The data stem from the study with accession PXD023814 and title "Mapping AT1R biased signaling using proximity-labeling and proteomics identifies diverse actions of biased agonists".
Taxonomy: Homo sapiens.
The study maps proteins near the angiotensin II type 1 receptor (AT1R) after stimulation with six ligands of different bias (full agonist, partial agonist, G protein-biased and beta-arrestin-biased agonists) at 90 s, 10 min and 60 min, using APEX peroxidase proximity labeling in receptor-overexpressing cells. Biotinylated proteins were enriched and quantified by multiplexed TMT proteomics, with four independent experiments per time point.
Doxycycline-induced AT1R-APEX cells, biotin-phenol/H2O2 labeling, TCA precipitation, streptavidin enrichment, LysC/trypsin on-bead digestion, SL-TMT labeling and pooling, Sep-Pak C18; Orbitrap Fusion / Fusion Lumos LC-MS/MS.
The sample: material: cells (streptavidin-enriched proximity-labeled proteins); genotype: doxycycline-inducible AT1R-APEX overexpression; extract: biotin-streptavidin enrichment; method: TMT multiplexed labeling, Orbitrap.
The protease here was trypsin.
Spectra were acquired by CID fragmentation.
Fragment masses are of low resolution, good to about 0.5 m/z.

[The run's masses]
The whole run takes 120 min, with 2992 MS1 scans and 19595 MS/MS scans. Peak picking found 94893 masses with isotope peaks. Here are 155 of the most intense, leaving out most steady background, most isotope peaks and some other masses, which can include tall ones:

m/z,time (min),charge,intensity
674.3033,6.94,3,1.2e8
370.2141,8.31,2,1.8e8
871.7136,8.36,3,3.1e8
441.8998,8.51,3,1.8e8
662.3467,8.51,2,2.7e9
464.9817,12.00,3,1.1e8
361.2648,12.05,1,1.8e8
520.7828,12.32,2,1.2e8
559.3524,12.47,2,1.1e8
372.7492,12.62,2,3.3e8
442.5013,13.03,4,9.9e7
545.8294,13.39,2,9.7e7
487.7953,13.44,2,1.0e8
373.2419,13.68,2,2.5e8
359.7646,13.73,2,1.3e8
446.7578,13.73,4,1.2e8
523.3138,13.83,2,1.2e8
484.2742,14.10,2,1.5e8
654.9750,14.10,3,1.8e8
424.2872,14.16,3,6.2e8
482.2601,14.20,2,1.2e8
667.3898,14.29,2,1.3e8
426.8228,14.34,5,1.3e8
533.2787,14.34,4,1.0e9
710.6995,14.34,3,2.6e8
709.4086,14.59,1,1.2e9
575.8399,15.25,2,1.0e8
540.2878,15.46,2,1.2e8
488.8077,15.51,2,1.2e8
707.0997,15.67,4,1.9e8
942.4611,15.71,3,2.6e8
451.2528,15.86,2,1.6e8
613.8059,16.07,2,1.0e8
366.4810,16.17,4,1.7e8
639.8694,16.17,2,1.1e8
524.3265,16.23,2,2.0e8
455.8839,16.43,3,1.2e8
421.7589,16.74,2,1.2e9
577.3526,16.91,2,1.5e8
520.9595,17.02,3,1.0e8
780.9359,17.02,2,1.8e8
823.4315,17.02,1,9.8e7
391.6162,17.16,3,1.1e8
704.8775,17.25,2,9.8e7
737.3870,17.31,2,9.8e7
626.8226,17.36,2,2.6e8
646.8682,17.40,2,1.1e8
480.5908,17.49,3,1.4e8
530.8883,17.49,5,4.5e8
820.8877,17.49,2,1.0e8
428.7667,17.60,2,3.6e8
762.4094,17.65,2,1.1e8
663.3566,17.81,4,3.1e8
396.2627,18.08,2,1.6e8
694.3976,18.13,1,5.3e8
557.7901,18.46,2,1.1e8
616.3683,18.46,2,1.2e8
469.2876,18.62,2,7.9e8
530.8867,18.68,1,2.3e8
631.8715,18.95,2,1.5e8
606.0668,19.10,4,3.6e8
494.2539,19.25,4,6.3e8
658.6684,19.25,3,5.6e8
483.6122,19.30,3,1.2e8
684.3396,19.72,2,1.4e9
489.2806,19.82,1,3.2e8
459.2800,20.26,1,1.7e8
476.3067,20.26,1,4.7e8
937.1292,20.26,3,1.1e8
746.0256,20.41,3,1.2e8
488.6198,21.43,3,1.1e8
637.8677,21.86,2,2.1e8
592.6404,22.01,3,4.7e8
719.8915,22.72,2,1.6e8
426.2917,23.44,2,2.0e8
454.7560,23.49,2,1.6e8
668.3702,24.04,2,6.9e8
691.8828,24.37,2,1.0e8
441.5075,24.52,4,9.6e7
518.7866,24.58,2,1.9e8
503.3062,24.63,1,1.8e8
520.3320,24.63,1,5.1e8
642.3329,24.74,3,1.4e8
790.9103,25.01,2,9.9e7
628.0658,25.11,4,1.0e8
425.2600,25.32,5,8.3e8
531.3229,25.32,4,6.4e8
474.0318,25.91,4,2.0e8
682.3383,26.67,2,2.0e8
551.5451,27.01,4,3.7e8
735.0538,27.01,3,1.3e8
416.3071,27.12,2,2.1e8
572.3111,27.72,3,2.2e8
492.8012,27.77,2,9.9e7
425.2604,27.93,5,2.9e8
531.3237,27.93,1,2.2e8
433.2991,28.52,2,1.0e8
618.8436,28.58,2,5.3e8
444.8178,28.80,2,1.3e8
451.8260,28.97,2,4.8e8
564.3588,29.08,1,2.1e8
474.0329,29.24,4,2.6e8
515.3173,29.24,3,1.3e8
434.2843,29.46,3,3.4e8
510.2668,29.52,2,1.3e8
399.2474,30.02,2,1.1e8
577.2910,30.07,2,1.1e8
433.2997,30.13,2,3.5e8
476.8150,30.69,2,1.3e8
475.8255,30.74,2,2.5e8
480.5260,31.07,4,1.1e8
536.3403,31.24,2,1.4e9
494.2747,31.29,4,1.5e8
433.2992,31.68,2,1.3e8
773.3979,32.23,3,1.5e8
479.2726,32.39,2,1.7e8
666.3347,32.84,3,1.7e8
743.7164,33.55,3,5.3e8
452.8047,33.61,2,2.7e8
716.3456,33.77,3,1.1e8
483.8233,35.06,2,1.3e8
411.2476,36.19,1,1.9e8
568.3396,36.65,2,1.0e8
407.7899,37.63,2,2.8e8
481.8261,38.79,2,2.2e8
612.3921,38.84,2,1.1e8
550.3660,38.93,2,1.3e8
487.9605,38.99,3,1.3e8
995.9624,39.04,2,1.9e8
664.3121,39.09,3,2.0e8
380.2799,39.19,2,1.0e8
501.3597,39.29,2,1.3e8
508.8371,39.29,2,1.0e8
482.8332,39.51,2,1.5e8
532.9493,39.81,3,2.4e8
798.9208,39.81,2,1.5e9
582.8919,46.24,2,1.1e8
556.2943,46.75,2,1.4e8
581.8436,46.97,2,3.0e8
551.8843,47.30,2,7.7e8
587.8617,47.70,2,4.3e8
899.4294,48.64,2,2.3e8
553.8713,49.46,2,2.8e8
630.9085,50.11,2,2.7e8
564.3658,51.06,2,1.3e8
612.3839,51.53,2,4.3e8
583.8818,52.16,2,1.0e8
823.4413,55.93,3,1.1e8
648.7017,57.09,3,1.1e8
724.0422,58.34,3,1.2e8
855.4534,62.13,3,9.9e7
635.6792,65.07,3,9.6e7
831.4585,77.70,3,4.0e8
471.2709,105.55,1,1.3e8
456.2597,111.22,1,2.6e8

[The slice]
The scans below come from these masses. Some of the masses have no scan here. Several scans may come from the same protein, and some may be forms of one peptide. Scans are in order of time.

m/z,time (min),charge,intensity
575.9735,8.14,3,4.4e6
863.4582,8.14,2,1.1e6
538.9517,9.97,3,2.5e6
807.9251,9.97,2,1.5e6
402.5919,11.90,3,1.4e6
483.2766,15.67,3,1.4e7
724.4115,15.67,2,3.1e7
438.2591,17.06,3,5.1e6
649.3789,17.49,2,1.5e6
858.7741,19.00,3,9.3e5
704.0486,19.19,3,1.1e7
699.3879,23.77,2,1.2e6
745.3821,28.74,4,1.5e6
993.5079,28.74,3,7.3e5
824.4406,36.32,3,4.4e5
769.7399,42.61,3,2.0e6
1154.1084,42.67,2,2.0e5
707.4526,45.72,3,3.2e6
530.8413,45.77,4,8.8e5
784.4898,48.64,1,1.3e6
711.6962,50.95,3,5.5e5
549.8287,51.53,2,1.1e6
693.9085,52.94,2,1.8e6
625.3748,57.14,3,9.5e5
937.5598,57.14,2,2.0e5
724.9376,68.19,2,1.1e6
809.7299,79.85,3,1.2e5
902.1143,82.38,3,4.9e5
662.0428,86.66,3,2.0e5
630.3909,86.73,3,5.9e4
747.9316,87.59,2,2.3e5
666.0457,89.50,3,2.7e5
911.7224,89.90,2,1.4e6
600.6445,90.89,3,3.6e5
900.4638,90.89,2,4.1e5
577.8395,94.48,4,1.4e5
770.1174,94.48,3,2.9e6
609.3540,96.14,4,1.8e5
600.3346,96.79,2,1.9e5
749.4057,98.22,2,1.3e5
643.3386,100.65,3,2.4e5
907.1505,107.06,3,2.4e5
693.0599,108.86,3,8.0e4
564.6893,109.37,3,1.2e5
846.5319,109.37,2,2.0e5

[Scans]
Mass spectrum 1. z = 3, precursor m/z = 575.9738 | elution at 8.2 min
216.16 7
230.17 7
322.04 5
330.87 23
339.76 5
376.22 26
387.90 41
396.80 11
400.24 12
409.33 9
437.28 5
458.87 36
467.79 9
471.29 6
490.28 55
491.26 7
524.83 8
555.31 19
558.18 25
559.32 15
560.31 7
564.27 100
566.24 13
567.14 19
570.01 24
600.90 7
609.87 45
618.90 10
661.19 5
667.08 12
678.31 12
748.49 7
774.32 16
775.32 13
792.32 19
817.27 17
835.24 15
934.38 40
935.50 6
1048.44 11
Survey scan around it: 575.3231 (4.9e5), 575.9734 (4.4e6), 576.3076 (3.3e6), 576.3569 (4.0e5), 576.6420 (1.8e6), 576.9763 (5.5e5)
Putative IDs: {"[TMT6plex]-QESSSSVNTSNK[TMT6plex]": "very strong, 99%"}
Source protein: Tyrosine-protein phosphatase non-receptor type 13 (PTPN13, Q12923)
Peak annotations: 339.76: y4^2; 376.22: y1; 396.80: y5^2; 409.33: b6-18^2; 437.28: y6-18^2; 458.87: b7-18^2; 467.79: b7^2; 490.28: y2; 491.26: y2+i; 566.24: b9-18^2; 570.01: precursor-18^3; 609.87: b10-18^2; 618.90: b10^2; 661.19: b4; 678.31: y4; 748.49: b5; 774.32: y5-18; 792.32: y5; 817.27: b6-18; 835.24: b6; 934.38: b7; 935.50: b7+i; 1048.44: b8

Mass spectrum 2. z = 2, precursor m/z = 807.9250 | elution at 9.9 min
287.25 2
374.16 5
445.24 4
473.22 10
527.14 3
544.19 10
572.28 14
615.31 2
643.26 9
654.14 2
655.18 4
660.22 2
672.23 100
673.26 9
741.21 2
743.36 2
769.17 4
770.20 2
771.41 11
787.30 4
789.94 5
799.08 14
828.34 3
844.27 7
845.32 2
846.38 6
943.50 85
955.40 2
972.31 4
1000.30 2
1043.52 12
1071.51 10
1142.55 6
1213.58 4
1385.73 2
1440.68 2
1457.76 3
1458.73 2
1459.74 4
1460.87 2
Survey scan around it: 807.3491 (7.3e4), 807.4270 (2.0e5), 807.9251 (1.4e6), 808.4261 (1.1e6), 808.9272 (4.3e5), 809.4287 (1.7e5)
Putative IDs: {"[TMT6plex]-GSVVAQGN[Deamidated]GAPASNR": "very strong, 99%"}
Source protein: Adiponectin receptor protein 1 (ADIPOR1, Q96A54)
Peak annotations: 374.16: b2; 445.24: a3; 473.22: b3; 527.14: y5-17; 544.19: y5; 572.28: b4; 643.26: b5; 655.18: y7-17; 672.23: y7; 673.26: y7+i; 743.36: a6; 769.17: y8-18; 771.41: b6; 787.30: y8; 799.08: precursor-18^2; 828.34: b7; 844.27: y9; 845.32: y9+i; 943.50: b8; 955.40: y10-17; 972.31: y10; 1043.52: y11 or a10; 1071.51: b10; 1142.55: y12; 1440.68: b14

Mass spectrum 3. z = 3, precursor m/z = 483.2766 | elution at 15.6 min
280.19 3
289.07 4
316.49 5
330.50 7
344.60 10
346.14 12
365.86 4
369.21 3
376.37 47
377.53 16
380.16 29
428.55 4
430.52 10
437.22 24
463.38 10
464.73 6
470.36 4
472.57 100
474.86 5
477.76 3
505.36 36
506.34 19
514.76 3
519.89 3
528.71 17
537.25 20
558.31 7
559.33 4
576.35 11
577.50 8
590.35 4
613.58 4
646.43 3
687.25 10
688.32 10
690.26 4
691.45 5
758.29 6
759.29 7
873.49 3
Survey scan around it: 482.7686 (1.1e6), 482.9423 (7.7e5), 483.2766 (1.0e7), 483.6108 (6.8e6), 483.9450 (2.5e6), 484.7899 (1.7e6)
Putative IDs: {"[TMT6plex]-SLQEANAEK[TMT6plex]": "very strong, 99%"}
Source protein: Desmoglein-2 (DSG2, Q14126)
Peak annotations: 344.60: b4^2; 346.14: y4^2; 376.37: y1; 377.53: y1+i; 380.16: b5^2; 430.52: b2; 463.38: b7-18^2; 472.57: b7^2; 505.36: y2; 537.25: b8^2; 576.35: y3; 687.25: b4; 690.26: y4; 758.29: b5

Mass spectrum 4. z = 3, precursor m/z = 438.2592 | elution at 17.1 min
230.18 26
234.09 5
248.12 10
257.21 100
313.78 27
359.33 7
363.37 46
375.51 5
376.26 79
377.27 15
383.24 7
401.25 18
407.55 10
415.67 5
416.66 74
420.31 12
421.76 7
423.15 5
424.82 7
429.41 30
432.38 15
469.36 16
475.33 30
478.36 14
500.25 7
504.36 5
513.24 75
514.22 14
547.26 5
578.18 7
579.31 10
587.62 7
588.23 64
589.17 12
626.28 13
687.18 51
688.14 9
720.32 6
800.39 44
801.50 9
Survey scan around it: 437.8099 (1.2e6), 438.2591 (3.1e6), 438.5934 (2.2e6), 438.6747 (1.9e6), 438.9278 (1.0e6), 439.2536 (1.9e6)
Putative IDs: {"[TMT6plex]-ENDVLHK[TMT6plex]": "very strong, 99%"}
Source protein: Tyrosine-protein phosphatase non-receptor type 13 (PTPN13, Q12923)
Peak annotations: 257.21: y2^2; 313.78: y3^2; 363.37: y4^2; 376.26: y1; 377.27: y1+i; 432.38: precursor-18^3; 469.36: b6^2; 513.24: y2; 514.22: y2+i; 588.23: b3; 589.17: b3+i; 626.28: y3; 687.18: b4; 688.14: b4+i; 800.39: b5; 801.50: b5+i

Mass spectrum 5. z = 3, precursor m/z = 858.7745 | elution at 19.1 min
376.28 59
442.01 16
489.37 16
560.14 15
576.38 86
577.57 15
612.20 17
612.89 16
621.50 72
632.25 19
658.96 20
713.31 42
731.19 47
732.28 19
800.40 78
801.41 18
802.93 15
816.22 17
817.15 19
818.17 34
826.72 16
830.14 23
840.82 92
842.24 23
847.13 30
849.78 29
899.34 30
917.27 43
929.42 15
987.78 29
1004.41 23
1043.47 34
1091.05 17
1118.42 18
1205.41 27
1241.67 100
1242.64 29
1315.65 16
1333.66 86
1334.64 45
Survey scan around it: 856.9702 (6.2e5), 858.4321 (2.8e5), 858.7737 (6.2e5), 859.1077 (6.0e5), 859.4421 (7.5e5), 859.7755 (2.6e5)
Putative IDs: {"[TMT6plex]-EESGVSVSNSQPTNESHSIK[TMT6plex]": "very strong, 99%"}
Source protein: Equilibrative nucleoside transporter 1 (SLC29A1, Q99808)
Peak annotations: 376.28: y1; 489.37: y2; 576.38: y3; 577.57: y3+i; 621.50: y9^2; 632.25: b4; 713.31: y4; 731.19: b5; 732.28: b5+i; 800.40: y5; 801.41: y5+i; 818.17: b6; 899.34: b7-18; 917.27: b7; 929.42: y6; 1004.41: b8; 1043.47: y7; 1091.05: b19-18^2; 1118.42: b9; 1205.41: b10; 1241.67: y9; 1242.64: y9+i; 1333.66: b11; 1334.64: b11+i

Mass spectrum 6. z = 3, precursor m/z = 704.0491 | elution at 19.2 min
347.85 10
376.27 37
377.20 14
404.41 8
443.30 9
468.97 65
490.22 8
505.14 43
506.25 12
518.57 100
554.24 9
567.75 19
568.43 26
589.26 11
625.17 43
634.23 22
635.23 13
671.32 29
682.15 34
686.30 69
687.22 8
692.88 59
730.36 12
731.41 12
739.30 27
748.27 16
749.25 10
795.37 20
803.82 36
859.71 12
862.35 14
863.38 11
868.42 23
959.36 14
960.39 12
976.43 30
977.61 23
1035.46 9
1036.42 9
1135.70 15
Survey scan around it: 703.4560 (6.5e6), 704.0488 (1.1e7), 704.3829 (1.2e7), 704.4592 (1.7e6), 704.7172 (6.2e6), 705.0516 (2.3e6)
Putative IDs: {"[TMT6plex]-HQQALEVVNNNEEK[TMT6plex]": "very strong, 99%"}
Source protein: Secernin-3 (SCRN3, Q0VDG4)
Peak annotations: 347.85: b4^2; 376.27: y1; 404.41: b5^2; 468.97: b6^2; 505.14: y2; 506.25: y2+i; 518.57: b7^2; 567.75: b8^2; 625.17: b9^2; 634.23: y3; 682.15: b10^2; 739.30: b11^2; 748.27: y4; 749.25: y4+i; 803.82: b12^2; 862.35: y5; 868.42: b13^2; 959.36: y6-17; 976.43: y6; 977.61: y6+i; 1035.46: b7

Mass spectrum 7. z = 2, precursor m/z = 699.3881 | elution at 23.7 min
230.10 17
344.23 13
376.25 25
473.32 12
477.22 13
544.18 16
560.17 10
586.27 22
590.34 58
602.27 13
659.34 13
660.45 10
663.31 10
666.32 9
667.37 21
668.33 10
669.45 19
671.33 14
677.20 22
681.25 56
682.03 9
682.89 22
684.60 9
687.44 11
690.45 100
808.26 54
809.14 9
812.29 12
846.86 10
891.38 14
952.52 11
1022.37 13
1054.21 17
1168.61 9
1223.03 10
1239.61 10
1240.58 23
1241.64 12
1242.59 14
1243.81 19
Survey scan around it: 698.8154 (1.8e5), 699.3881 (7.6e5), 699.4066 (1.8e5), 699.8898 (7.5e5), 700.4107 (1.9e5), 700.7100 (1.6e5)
Putative IDs: {"[TMT6plex]-NYGEDLTK[TMT6plex]": "very strong, 98%"}
Source protein: Reticulocalbin-1 (RCN1, Q15293)
Peak annotations: 344.23: b1 or y4-18^2; 376.25: y1; 477.22: y2; 590.34: y3; 690.45: precursor-18^2; 808.26: b5; 809.14: b5+i; 891.38: y6; 1022.37: b7

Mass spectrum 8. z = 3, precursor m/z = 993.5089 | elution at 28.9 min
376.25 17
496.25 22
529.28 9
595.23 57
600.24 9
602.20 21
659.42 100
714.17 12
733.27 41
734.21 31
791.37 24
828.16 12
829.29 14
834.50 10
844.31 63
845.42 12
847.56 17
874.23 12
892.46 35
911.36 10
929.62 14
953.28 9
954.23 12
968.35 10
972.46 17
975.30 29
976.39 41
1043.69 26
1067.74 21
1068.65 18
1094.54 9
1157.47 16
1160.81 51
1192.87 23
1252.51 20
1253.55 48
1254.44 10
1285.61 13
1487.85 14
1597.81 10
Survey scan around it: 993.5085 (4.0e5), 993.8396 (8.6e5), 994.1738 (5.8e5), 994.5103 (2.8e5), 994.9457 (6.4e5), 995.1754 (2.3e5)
Putative IDs: {"[TMT6plex]-EHVPVTPQC[Carbamidomethyl]TLSDQNAQGQGPEK[TMT6plex]": "very strong, 99%"}
Source protein: Tyrosine-protein phosphatase non-receptor type 13 (PTPN13, Q12923)
Peak annotations: 376.25: y1; 496.25: b2; 595.23: b3; 602.20: y3; 659.42: y4; 791.37: b5; 844.31: y6; 845.42: y6+i; 847.56: b13^2; 874.23: y22^3; 892.46: b6; 911.36: b14^2; 968.35: b15^2; 972.46: y7; 1043.69: y8; 1094.54: y18^2; 1157.47: y9; 1160.81: b19^2; 1192.87: y20^2; 1285.61: y10; 1487.85: y12

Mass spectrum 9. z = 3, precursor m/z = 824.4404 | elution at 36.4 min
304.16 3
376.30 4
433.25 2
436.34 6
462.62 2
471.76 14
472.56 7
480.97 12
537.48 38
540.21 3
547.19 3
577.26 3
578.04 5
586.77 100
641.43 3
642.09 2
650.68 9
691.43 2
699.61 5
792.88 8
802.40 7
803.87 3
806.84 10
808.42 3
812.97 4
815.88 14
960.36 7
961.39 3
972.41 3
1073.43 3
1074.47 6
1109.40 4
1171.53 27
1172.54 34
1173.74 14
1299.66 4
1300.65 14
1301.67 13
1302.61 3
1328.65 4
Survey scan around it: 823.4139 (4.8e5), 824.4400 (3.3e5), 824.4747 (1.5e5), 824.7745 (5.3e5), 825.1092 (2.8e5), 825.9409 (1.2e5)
Putative IDs: {"[TMT6plex]-TESPSASALVQPPANTEEGK[TMT6plex]": "very strong, 99%"}
Source protein: Cordon-bleu protein-like 1 (COBLL1, Q53SF7)
Peak annotations: 376.30: y1; 433.25: y2; 480.97: b8^2; 537.48: b9^2; 547.19: b3; 586.77: b10^2; 641.43: y10-18^2; 650.68: y10^2 or b11^2; 691.43: y4; 802.40: b6; 1073.43: b9; 1074.47: y8; 1171.53: y9; 1172.54: b10; 1173.74: b10+i; 1299.66: y10; 1300.65: b11; 1301.67: b11+i

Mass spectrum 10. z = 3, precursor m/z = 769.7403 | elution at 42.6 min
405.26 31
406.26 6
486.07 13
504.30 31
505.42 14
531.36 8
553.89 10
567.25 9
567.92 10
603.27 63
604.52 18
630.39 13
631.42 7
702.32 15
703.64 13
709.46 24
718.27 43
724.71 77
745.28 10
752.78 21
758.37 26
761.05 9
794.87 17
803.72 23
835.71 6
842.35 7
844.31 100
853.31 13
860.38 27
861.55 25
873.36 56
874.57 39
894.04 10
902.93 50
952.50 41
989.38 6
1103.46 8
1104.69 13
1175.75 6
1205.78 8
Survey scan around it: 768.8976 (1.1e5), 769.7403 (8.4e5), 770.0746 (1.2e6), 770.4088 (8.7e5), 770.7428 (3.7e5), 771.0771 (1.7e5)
Putative IDs: {"[TMT6plex]-STLVDQPYANEGTVVVTER": "very strong, 99%"}
Source protein: Desmoglein-2 (DSG2, Q14126)
Peak annotations: 405.26: y3; 406.26: y3+i; 504.30: y4; 531.36: b3; 567.25: b8^2; 603.27: y5; 630.39: b4; 631.42: b4+i; 702.32: y6; 718.27: y13^2; 724.71: b11^2; 745.28: b5; 752.78: b12^2; 842.35: y8-18; 853.31: b14^2; 860.38: y8; 873.36: b6; 902.93: b15^2; 952.50: b16^2 or b7-18; 989.38: y9; 1103.46: y10

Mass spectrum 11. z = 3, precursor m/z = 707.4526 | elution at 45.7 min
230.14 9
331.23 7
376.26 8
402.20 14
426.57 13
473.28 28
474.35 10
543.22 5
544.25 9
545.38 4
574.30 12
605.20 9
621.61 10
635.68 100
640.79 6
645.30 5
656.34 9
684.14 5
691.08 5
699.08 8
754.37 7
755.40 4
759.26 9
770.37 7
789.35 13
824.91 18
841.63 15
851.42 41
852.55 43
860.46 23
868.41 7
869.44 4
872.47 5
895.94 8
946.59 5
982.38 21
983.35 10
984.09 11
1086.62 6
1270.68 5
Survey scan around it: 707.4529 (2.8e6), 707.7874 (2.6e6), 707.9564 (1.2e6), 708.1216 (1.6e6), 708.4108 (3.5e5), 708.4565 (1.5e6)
Putative IDs: {"[TMT6plex]-TAPGALTAK[TMT6plex]PPLAPK[TMT6plex]": "very strong, 99%"}
Source protein: TBC1 domain family member 10B (TBC1D10B, Q4KMP7)
Peak annotations: 331.23: b1; 376.26: y1; 402.20: b2; 426.57: y6^2; 473.28: y2; 474.35: y2+i; 544.25: y3; 545.38: y3+i; 605.20: y7^2; 635.68: b9^2; 640.79: y8^2; 684.14: b10^2; 691.08: y9^2; 754.37: y5; 755.40: y5+i; 789.35: b12^2; 824.91: b13^2; 841.63: b7; 851.42: y6; 860.46: y13^2; 895.94: y14^2

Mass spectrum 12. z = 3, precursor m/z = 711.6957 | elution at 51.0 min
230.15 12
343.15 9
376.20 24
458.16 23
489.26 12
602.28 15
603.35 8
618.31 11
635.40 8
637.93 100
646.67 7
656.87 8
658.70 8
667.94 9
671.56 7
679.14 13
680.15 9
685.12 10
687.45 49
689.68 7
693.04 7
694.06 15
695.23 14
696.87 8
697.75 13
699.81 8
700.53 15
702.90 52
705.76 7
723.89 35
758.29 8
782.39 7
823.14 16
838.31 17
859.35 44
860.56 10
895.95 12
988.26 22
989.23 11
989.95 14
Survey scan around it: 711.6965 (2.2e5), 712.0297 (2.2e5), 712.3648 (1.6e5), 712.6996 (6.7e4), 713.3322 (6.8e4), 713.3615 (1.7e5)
Putative IDs: {"[TMT6plex]-IDNDGDGFVTTEELK[TMT6plex] plus a sodium ion in place of a proton (+21.982 Da), site not determined": "strong, 90%"}
Source protein: Reticulocalbin-1 (RCN1, Q15293)
Peak annotations: 343.15: b1; 376.20: y1; 458.16: b2; 489.26: y2; 618.31: y3; 637.93: y9^2; 687.45: b4; 705.76: precursor-18^3; 723.89: y11^2; 758.29: b12^2; 823.14: b13^2; 838.31: y13^2; 859.35: b6; 895.95: y14^2

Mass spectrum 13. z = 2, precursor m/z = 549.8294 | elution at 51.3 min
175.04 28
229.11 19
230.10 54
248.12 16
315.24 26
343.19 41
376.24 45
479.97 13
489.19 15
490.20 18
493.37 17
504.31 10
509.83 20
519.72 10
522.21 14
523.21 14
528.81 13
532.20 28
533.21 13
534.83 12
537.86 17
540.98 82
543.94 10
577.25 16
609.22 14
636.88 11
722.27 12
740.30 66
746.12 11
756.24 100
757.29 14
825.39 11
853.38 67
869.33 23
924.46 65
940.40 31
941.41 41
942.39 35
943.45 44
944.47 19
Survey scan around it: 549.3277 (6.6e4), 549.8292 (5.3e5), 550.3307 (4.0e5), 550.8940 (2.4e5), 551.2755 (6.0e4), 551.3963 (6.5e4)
Putative IDs: {"[TMT6plex]-IFSYIAR": "very strong, 99%"}
Source protein: Carboxyl-terminal PDZ ligand of neuronal nitric oxide synthase protein (NOS1AP, O75052)
Peak annotations: 175.04: y1; 229.11: y2-17; 315.24: a1; 343.19: b1; 490.20: b2; 522.21: y4; 540.98: precursor-18^2; 577.25: b3; 609.22: y5; 722.27: b4-18; 740.30: b4; 756.24: y6; 757.29: y6+i; 825.39: a5; 853.38: b5; 924.46: b6

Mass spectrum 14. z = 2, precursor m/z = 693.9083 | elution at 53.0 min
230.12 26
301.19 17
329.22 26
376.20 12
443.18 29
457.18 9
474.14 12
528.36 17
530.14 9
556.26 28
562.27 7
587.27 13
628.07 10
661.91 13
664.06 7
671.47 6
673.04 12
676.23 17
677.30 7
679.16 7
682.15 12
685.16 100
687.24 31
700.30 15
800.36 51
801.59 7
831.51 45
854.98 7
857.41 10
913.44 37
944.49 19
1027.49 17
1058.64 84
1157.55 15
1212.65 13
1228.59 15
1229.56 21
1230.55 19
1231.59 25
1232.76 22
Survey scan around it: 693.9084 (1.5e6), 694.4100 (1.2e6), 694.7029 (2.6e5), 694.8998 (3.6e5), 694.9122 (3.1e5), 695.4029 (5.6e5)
Putative IDs: {"[TMT6plex]-VNIMLLNGQR": "very strong, 99%"}
Source protein: Tyrosine-protein phosphatase non-receptor type 13 (PTPN13, Q12923)
Peak annotations: 301.19: a1; 329.22: b1; 443.18: b2; 457.18: y4-17; 474.14: y4; 528.36: a3; 556.26: b3; 587.27: y5; 685.16: precursor-18^2; 687.24: b4; 700.30: y6; 800.36: b5; 831.51: y7; 913.44: b6; 944.49: y8; 1027.49: b7; 1058.64: y9; 1212.65: b9

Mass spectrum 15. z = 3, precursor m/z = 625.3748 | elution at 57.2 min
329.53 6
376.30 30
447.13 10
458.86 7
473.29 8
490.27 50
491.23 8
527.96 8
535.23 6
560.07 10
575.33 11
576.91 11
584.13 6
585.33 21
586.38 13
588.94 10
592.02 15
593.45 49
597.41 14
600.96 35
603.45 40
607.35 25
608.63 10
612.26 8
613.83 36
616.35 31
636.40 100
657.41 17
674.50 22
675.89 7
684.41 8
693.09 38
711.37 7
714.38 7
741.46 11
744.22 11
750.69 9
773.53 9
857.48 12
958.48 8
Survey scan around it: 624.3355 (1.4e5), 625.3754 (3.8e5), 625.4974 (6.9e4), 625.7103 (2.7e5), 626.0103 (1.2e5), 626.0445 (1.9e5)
Putative IDs: {"[TMT6plex]-LSSLNLTNQALNK[TMT6plex]": "very strong, 99%"}
Source protein: C2 domain-containing protein 5 (C2CD5, Q86YS7)
Peak annotations: 376.30: y1; 458.86: y6^2; 473.29: y2-17; 490.27: y2; 491.23: y2+i; 527.96: b8-18^2; 585.33: y3-18; 592.02: b9-18^2; 600.96: b9^2; 603.45: y3; 636.40: b10^2; 657.41: y4-17; 674.50: y4; 693.09: b11^2; 857.48: b6; 958.48: b7

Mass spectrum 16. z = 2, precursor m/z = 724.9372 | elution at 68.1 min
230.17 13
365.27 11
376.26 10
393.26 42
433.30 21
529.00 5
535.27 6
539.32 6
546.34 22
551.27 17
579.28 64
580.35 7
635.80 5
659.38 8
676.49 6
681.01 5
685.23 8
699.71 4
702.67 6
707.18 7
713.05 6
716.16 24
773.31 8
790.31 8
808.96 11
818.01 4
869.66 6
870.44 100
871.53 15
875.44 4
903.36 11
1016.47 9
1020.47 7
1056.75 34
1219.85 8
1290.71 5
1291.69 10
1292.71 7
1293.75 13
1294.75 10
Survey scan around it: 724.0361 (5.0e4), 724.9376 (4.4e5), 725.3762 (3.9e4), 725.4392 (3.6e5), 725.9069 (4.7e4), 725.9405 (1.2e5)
Putative IDs: {"[TMT6plex]-YWPNILGK[TMT6plex]": "very strong, 99%"}
Source protein: Tyrosine-protein phosphatase non-receptor type 13 (PTPN13, Q12923)
Peak annotations: 365.27: a1; 376.26: y1; 393.26: b1; 433.30: y2; 529.00: y7^2; 546.34: y3; 551.27: a2; 579.28: b2; 580.35: b2+i; 659.38: y4; 676.49: b3; 716.16: precursor-18^2; 790.31: b4; 870.44: y6; 871.53: y6+i; 875.44: a5; 903.36: b5; 1016.47: b6; 1056.75: y7

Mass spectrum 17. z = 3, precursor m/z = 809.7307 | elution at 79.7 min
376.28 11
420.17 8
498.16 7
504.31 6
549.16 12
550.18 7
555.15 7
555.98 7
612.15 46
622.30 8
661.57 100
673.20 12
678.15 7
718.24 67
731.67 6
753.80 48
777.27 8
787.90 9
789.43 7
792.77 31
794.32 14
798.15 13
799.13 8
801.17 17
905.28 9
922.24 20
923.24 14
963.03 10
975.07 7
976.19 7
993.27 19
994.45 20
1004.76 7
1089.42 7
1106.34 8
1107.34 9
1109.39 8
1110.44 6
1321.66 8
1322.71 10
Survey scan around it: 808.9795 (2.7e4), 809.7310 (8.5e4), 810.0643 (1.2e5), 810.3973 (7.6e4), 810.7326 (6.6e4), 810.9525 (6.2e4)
Putative IDs: {"[TMT6plex]-C[Carbamidomethyl]VALSAYDLVLAEDEEMNR": "very strong, 99%"}
Source protein: Guanine nucleotide-binding protein G(i) subunit alpha-2 (GNAI2, P04899)
Peak annotations: 420.17: y3; 549.16: y4; 555.15: b8^2; 612.15: b9^2; 661.57: b10^2; 673.20: b4; 678.15: y5; 718.24: b11^2; 753.80: b12^2; 905.28: y7-17; 922.24: y7; 923.24: y7+i; 976.19: y8-17; 993.27: y8; 994.45: b7; 1089.42: y9-17; 1106.34: y9; 1109.39: b8; 1110.44: b8+i; 1321.66: b10

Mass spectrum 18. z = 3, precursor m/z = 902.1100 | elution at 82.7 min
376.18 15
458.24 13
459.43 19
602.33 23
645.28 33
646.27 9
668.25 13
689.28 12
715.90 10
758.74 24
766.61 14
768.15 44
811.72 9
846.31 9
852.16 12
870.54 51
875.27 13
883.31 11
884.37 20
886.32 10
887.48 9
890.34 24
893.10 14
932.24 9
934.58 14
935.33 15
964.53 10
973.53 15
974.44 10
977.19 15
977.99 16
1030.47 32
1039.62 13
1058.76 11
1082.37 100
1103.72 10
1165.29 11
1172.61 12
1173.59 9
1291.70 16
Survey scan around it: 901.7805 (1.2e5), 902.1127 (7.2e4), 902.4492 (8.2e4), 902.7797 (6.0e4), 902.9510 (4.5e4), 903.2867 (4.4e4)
Putative IDs: no peptide assigned

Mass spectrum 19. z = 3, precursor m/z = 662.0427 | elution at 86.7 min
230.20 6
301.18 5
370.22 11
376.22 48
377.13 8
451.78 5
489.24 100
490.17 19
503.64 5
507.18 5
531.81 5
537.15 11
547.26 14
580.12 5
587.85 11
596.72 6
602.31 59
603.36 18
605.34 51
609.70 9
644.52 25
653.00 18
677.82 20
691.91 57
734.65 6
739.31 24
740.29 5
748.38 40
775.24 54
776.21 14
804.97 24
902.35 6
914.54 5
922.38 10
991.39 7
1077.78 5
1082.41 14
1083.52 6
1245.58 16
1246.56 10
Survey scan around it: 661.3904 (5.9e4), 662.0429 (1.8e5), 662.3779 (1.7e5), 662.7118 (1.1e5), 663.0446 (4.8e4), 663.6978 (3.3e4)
Putative IDs: {"[TMT6plex]-FAVLDFC[Carbamidomethyl]YHLLK[TMT6plex]": "very strong, 99%"}
Source protein: Cytoplasmic FMR1-interacting protein 1 (CYFIP1, Q7L576)
Peak annotations: 370.22: y4^2; 376.22: y1; 377.13: b1; 451.78: y5^2; 489.24: y2; 490.17: y2+i; 531.81: y6^2; 547.26: b3; 602.31: y3; 603.36: y3+i; 605.34: y7^2; 691.91: b9^2; 739.31: y4; 740.29: y4+i; 748.38: b10^2; 775.24: b5; 776.21: b5+i; 804.97: b11^2; 902.35: y5; 922.38: b6; 1082.41: b7; 1083.52: b7+i; 1245.58: b8; 1246.56: b8+i

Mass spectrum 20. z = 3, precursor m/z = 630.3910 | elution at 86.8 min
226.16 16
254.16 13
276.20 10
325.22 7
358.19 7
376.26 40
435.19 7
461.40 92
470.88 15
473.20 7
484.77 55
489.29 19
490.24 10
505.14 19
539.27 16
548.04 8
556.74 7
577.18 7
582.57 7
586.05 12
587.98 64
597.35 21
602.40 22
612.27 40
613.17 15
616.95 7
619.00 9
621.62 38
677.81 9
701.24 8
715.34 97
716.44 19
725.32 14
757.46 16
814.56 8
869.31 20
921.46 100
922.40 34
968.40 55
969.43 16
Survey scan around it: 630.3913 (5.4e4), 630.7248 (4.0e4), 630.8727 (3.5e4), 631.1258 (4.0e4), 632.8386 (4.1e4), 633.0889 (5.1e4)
Putative IDs: {"[TMT6plex]-MPQTPHRPLILK[TMT6plex]": "strong, 95%"}
Source protein: Signal transducer and activator of transcription 2 (STAT2, P52630)
Peak annotations: 376.26: y1; 435.19: y9^3; 461.40: b6^2; 484.77: y6^2; 489.29: y2; 539.27: b7^2; 587.98: b8^2; 602.40: y3; 715.34: y4; 757.46: b11^2; 921.46: b6; 922.40: b6+i

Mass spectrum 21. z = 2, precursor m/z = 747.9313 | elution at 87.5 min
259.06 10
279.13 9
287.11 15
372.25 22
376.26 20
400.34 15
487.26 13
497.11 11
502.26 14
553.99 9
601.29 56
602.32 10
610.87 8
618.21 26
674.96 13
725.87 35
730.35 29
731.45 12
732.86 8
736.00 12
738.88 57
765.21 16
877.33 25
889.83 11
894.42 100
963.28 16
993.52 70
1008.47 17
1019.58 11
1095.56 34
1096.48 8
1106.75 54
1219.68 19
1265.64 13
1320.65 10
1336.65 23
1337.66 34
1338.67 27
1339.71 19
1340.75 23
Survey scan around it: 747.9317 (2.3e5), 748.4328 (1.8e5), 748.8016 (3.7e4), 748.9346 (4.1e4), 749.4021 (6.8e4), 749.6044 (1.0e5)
Putative IDs: {"[TMT6plex]-GLSMFEVILTR": "very strong, 99%"}
Source protein: Cytoplasmic FMR1-interacting protein 1 (CYFIP1, Q7L576) (or a close relative)
Peak annotations: 259.06: a1 or y2-17; 287.11: b1; 372.25: a2; 400.34: b2; 487.26: b3; 502.26: y4; 601.29: y5; 602.32: y5+i; 618.21: b4; 730.35: y6; 731.45: y6+i; 738.88: precursor-18^2; 765.21: b5; 877.33: y7; 894.42: b6; 993.52: b7; 1008.47: y8; 1095.56: y9; 1096.48: y9+i; 1106.75: b8; 1219.68: b9; 1320.65: b10

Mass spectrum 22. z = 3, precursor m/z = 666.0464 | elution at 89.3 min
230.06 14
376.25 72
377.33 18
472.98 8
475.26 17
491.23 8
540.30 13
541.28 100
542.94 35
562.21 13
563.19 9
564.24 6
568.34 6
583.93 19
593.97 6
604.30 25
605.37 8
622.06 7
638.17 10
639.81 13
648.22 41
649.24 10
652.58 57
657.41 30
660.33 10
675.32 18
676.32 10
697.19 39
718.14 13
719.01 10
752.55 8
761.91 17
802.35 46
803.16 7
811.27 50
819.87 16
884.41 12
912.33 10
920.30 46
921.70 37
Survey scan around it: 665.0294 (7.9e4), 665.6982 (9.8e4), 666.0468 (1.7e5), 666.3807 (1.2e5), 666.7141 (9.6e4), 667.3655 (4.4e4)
Putative IDs: {"[TMT6plex]-EIVVLETLEDIDK[TMT6plex] with a sodium ion in place of a proton (+21.982 Da); the site is not settled": "strong, 90%"}
Source protein: Reticulocalbin-1 (RCN1, Q15293)
Peak annotations: 376.25: y1; 377.33: y1+i; 491.23: y2; 542.94: y7^2; 604.30: y3; 605.37: y3+i; 639.81: b9^2; 660.33: precursor-18^3; 697.19: b10^2; 811.27: b12^2; 819.87: y12^2

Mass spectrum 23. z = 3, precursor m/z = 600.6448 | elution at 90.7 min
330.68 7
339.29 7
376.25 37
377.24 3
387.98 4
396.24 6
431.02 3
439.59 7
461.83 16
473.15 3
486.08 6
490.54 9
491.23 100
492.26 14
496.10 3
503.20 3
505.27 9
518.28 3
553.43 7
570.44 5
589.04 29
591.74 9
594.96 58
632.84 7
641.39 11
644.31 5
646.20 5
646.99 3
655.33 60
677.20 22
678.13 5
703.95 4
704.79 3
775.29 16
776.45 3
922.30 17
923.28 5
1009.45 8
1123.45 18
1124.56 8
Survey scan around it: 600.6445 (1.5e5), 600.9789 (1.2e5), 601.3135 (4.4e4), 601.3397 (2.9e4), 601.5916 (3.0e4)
Putative IDs: {"[TMT6plex]-WLDMFSNWDK[TMT6plex]": "very strong, 99%"}
Source protein: TBC1 domain family member 10B (TBC1D10B, Q4KMP7)
Peak annotations: 339.29: y3^2; 376.25: y1; 377.24: y1+i; 396.24: y4^2; 439.59: y5^2; 461.83: b5^2; 473.15: y2-18; 491.23: y2; 492.26: y2+i; 505.27: b6^2; 594.96: precursor-18^3; 644.31: b3; 646.20: b8-18^2; 655.33: b8^2; 677.20: y3; 678.13: y3+i; 775.29: b4; 776.45: b4+i; 922.30: b5; 923.28: b5+i; 1009.45: b6; 1123.45: b7; 1124.56: b7+i

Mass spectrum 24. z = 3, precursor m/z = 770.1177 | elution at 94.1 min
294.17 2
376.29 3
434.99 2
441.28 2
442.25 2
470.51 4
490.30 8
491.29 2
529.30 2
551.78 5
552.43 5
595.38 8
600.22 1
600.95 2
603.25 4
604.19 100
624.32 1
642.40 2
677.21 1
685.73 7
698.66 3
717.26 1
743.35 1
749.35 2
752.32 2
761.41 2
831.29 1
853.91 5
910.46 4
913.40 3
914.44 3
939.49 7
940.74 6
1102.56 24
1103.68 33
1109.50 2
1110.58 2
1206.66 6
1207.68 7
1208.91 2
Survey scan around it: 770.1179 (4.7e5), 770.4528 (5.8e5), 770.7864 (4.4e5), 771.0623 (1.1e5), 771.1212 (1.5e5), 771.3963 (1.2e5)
Putative IDs: {"[TMT6plex]-IVSLEPAYPPVFYLNK[TMT6plex]": "very strong, 99%"}
Source protein: Desmoglein-2 (DSG2, Q14126)
Peak annotations: 376.29: y1; 490.30: y2; 491.29: y2+i; 529.30: b3; 551.78: b8^2; 603.25: y3; 604.19: y8^2; 642.40: b4; 853.91: b13^2; 910.46: b14^2; 913.40: y5; 939.49: b7; 1102.56: b8; 1206.66: y8

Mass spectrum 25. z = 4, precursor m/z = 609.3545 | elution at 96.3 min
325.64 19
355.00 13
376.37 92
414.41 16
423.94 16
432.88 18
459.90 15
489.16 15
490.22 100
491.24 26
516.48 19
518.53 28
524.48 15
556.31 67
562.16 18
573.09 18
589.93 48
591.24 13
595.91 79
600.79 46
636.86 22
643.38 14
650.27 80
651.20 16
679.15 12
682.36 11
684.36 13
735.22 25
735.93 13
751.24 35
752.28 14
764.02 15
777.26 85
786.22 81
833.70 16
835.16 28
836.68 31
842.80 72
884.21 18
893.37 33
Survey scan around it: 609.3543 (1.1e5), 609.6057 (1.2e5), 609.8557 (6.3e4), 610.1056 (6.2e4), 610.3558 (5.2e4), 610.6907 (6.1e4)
Putative IDs: {"[TMT6plex]-IPMLPHLLPDITLTC[Carbamidomethyl]NK[TMT6plex]": "very strong, 99%"}
Source protein: Tyrosine-protein phosphatase non-receptor type 13 (PTPN13, Q12923)
Peak annotations: 325.64: y3^2; 376.37: y1 or y4^2; 432.88: y5^2; 459.90: b6^2; 490.22: y2; 491.24: y2+i; 516.48: b7^2; 573.09: b8^2; 650.27: y3; 651.20: y3+i; 679.15: b10^2; 684.36: b4; 735.22: b11^2; 751.24: y4; 752.28: y4+i; 786.22: b12^2; 842.80: b13^2; 893.37: b14^2

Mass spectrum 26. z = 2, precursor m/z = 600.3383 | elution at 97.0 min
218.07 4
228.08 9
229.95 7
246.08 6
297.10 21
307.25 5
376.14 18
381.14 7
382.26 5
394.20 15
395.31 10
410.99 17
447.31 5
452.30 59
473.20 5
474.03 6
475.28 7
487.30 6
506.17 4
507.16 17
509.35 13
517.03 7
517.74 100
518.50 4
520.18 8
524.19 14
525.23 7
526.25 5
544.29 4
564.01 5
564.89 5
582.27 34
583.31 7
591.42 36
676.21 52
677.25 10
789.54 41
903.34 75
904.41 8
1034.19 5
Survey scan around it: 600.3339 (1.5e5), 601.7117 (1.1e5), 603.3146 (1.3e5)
Putative IDs: {"[TMT6plex]-YLGIINMF": "very strong, 99%"}
Source protein: C2 domain-containing protein 5 (C2CD5, Q86YS7)
Peak annotations: 297.10: y2; 394.20: y3-17; 410.99: y3; 506.17: b2; 507.16: y4-17; 524.19: y4; 591.42: precursor-18^2; 676.21: b4; 677.25: b4+i; 789.54: b5; 903.34: b6; 904.41: b6+i

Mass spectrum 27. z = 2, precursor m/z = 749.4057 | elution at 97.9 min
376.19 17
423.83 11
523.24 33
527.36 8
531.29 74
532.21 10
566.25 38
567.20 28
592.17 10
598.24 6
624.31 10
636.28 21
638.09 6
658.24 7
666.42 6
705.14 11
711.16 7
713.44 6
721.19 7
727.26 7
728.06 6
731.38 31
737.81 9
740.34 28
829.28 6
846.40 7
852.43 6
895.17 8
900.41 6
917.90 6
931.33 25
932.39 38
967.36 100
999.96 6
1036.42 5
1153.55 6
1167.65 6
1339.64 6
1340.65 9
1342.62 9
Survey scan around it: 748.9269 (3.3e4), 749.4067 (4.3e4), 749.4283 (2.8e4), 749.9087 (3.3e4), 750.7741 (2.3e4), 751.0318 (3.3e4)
Putative IDs: {"[TMT6plex]-TFNIFDWLGR": "very strong, 98%"}
Source protein: Equilibrative nucleoside transporter 1 (SLC29A1, Q99808)
Peak annotations: 531.29: y4; 532.21: y4+i; 592.17: b3; 705.14: b4; 740.34: precursor-18^2; 852.43: b5; 967.36: b6; 1153.55: b7; 1167.65: y9

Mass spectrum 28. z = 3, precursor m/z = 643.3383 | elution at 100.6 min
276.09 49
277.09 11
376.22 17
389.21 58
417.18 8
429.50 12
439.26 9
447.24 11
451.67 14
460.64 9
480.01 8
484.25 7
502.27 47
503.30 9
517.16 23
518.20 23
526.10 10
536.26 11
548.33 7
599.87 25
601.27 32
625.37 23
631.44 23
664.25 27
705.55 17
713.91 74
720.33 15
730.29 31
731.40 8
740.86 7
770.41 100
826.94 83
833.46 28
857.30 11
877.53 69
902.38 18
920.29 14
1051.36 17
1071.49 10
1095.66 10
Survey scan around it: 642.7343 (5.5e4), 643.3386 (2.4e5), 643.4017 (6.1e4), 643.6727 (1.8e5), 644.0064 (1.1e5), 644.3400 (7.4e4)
Against scan 21, this peptide measures about 433.15 Da heavier. The peaks in common include scan 21's y4, y5, y6 and y9. Shifted by that mass: scan 21's b1 to 720.33 (b4 here), b2 to 833.46 (b5 here), b3 to 920.29 (b6 here), b4 to 1051.36 (b7 here).
Putative IDs: {"[TMT6plex]-LC[Carbamidomethyl]C[Carbamidomethyl]GLSMFEVILTR": "very strong, 99%"}
Source protein: Cytoplasmic FMR1-interacting protein 1 (CYFIP1, Q7L576) (or a close relative)
Peak annotations: 276.09: y2; 389.21: y3; 417.18: b5^2; 439.26: y7^2; 484.25: y4-18; 502.27: y4; 517.16: b7-18^2; 526.10: b7^2; 548.33: y9^2; 599.87: b8^2; 601.27: y5; 664.25: b9^2; 720.33: b4; 730.29: y6; 731.40: y6+i; 770.41: b11^2; 826.94: b12^2; 833.46: b5; 877.53: y7 or b13^2; 902.38: b6-18; 920.29: b6; 1051.36: b7; 1095.66: y9

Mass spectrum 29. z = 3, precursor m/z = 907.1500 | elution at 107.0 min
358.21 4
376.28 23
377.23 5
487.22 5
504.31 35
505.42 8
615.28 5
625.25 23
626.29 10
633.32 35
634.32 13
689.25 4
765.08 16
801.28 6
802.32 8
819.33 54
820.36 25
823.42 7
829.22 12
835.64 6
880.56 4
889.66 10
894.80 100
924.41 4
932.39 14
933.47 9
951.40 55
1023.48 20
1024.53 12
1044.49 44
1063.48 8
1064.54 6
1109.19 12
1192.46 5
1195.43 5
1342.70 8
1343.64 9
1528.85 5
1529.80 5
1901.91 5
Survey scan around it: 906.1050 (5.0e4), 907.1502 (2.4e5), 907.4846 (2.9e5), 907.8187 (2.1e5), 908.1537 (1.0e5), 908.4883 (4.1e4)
Putative IDs: {"[TMT6plex]-QGPLPTTVGDFWQMIWEQK[TMT6plex]": "very strong, 99%"}
Source protein: Tyrosine-protein phosphatase non-receptor type 13 (PTPN13, Q12923)
Peak annotations: 376.28: y1; 377.23: y1+i; 487.22: y2-17; 504.31: y2; 505.42: y2+i; 615.28: y3-18; 625.25: b4; 626.29: b4+i; 633.32: y3; 634.32: y3+i; 689.25: y8^2; 765.08: b12^2; 801.28: y4-18; 802.32: y4-17; 819.33: y4; 823.42: b6; 829.22: b13^2; 889.66: y12-18^2; 894.80: b14^2; 924.41: b7; 932.39: y5; 933.47: y5+i; 951.40: b15^2; 1023.48: b8; 1024.53: b8+i; 1044.49: b16^2; 1063.48: y6; 1064.54: y6+i; 1195.43: b10; 1342.70: b11; 1528.85: b12; 1529.80: b12+i

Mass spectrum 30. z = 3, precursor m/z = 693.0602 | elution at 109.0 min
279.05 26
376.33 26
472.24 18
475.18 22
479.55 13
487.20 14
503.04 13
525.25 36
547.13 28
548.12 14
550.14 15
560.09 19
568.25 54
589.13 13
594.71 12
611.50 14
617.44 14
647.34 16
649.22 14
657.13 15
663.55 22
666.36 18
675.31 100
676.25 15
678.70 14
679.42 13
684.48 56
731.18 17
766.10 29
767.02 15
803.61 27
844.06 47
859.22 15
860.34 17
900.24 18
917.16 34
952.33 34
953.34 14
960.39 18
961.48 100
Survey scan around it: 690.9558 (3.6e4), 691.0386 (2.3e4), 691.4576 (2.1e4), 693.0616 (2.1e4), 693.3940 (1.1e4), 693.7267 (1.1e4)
Putative IDs: no peptide assigned

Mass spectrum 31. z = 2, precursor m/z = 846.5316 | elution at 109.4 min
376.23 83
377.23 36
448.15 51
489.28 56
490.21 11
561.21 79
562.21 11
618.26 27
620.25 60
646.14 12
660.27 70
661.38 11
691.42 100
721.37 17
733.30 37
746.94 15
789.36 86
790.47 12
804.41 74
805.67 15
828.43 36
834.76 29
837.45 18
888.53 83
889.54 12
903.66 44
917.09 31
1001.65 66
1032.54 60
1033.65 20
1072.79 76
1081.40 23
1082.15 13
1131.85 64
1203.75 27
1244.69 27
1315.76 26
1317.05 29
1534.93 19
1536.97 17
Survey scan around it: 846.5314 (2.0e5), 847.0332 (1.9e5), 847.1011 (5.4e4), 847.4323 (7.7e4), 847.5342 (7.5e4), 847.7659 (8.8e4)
Putative IDs: {"[TMT6plex]-FALVEVIAMIK[TMT6plex]": "very strong, 99%"}
Source protein: Cytoplasmic FMR1-interacting protein 1 (CYFIP1, Q7L576)
Peak annotations: 376.23: y1; 448.15: b2; 489.28: y2; 490.21: y2+i; 561.21: b3; 562.21: b3+i; 620.25: y3; 660.27: b4; 661.38: b4+i; 691.42: y4; 789.36: b5; 790.47: b5+i; 804.41: y5; 837.45: precursor-18^2; 888.53: b6; 889.54: b6+i; 903.66: y6; 1001.65: b7; 1032.54: y7; 1033.65: y7+i; 1072.79: b8; 1131.85: y8; 1203.75: b9; 1244.69: y9; 1315.76: y10

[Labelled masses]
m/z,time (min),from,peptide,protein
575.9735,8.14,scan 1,[TMT6plex]-QESSSSVNTSNK[TMT6plex],PTPN13
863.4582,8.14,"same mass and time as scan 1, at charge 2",[TMT6plex]-QESSSSVNTSNK[TMT6plex],PTPN13
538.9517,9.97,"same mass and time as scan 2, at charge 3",[TMT6plex]-GSVVAQGN[Deamidated]GAPASNR,ADIPOR1
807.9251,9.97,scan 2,[TMT6plex]-GSVVAQGN[Deamidated]GAPASNR,ADIPOR1
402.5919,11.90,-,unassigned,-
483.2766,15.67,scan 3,[TMT6plex]-SLQEANAEK[TMT6plex],DSG2
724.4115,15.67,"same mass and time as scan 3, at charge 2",[TMT6plex]-SLQEANAEK[TMT6plex],DSG2
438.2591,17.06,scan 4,[TMT6plex]-ENDVLHK[TMT6plex],PTPN13
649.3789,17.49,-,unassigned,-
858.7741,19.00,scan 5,[TMT6plex]-EESGVSVSNSQPTNESHSIK[TMT6plex],SLC29A1
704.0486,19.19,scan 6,[TMT6plex]-HQQALEVVNNNEEK[TMT6plex],SCRN3
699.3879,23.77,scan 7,[TMT6plex]-NYGEDLTK[TMT6plex],RCN1
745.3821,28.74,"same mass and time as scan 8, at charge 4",[TMT6plex]-EHVPVTPQC[Carbamidomethyl]TLSDQNAQGQGPEK[TMT6plex],PTPN13
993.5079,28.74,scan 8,[TMT6plex]-EHVPVTPQC[Carbamidomethyl]TLSDQNAQGQGPEK[TMT6plex],PTPN13
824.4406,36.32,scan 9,[TMT6plex]-TESPSASALVQPPANTEEGK[TMT6plex],COBLL1
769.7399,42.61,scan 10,[TMT6plex]-STLVDQPYANEGTVVVTER,DSG2
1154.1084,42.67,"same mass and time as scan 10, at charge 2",[TMT6plex]-STLVDQPYANEGTVVVTER,DSG2
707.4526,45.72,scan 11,[TMT6plex]-TAPGALTAK[TMT6plex]PPLAPK[TMT6plex],TBC1D10B
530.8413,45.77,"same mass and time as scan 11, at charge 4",[TMT6plex]-TAPGALTAK[TMT6plex]PPLAPK[TMT6plex],TBC1D10B
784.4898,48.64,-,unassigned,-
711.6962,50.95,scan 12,"[TMT6plex]-IDNDGDGFVTTEELK[TMT6plex], carrying a sodium ion in place of a proton (+21.982 Da) at an undetermined site",RCN1
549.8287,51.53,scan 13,[TMT6plex]-IFSYIAR,NOS1AP
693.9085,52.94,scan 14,[TMT6plex]-VNIMLLNGQR,PTPN13
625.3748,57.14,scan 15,[TMT6plex]-LSSLNLTNQALNK[TMT6plex],C2CD5
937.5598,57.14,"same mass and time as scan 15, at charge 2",[TMT6plex]-LSSLNLTNQALNK[TMT6plex],C2CD5
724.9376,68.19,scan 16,[TMT6plex]-YWPNILGK[TMT6plex],PTPN13
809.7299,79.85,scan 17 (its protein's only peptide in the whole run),[TMT6plex]-C[Carbamidomethyl]VALSAYDLVLAEDEEMNR,GNAI2 (rests on one peptide)
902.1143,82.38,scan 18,unassigned,-
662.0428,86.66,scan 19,[TMT6plex]-FAVLDFC[Carbamidomethyl]YHLLK[TMT6plex],CYFIP1
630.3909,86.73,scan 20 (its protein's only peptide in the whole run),[TMT6plex]-MPQTPHRPLILK[TMT6plex],STAT2 (rests on one peptide)
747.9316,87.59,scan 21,[TMT6plex]-GLSMFEVILTR,CYFIP1 (or a close relative)
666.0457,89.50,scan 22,"[TMT6plex]-EIVVLETLEDIDK[TMT6plex], carrying a sodium ion in place of a proton (+21.982 Da) at an undetermined site",RCN1
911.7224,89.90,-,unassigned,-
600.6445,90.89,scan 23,[TMT6plex]-WLDMFSNWDK[TMT6plex],TBC1D10B
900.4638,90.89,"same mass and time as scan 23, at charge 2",[TMT6plex]-WLDMFSNWDK[TMT6plex],TBC1D10B
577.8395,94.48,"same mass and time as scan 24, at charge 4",[TMT6plex]-IVSLEPAYPPVFYLNK[TMT6plex],DSG2
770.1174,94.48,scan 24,[TMT6plex]-IVSLEPAYPPVFYLNK[TMT6plex],DSG2
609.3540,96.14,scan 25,[TMT6plex]-IPMLPHLLPDITLTC[Carbamidomethyl]NK[TMT6plex],PTPN13
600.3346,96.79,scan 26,[TMT6plex]-YLGIINMF,C2CD5
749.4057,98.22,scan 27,[TMT6plex]-TFNIFDWLGR,SLC29A1
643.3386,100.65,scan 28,[TMT6plex]-LC[Carbamidomethyl]C[Carbamidomethyl]GLSMFEVILTR,CYFIP1 (or a close relative)
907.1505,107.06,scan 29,[TMT6plex]-QGPLPTTVGDFWQMIWEQK[TMT6plex],PTPN13
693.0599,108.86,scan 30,unassigned,-
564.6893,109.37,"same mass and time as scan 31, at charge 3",[TMT6plex]-FALVEVIAMIK[TMT6plex],CYFIP1
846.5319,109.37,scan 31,[TMT6plex]-FALVEVIAMIK[TMT6plex],CYFIP1

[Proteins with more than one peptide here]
- Scans 1, 4, 8, 14, 16, 25 and 29: 7 peptides of Tyrosine-protein phosphatase non-receptor type 13 (PTPN13, Q12923). These scans cover residues 574-583, 1073-1079, 1339-1350, 1459-1481, 1874-1890, 2283-2301 and 2322-2329 of its 2485 residues.
- Scans 3, 10 and 24: 3 peptides of Desmoglein-2 (DSG2, Q14126). These scans cover residues 200-215, 893-901 and 972-990 of its 1118 residues.
- Scans 5 and 27: 2 peptides of Equilibrative nucleoside transporter 1 (SLC29A1, Q99808). These scans cover residues 264-283 and 336-345 of its 456 residues.
- Scans 7, 12 and 22: 3 peptides of Reticulocalbin-1 (RCN1, Q15293). These scans cover residues 91-105, 205-217 and 319-326 of its 331 residues.
- Scans 11 and 23: 2 peptides of TBC1 domain family member 10B (TBC1D10B, Q4KMP7). These scans cover residues 160-174 and 335-344 of its 808 residues.
- Scans 15 and 26: 2 peptides of C2 domain-containing protein 5 (C2CD5, Q86YS7). These scans cover residues 733-745 and 891-898 of its 1000 residues.
- Scans 19, 21, 28 and 31: 4 peptides of Cytoplasmic FMR1-interacting protein 1 (CYFIP1, Q7L576). These scans cover residues 449-459, 1086-1099 and 1174-1185 of its 1253 residues. 2 of the peptides could also come from a close relative.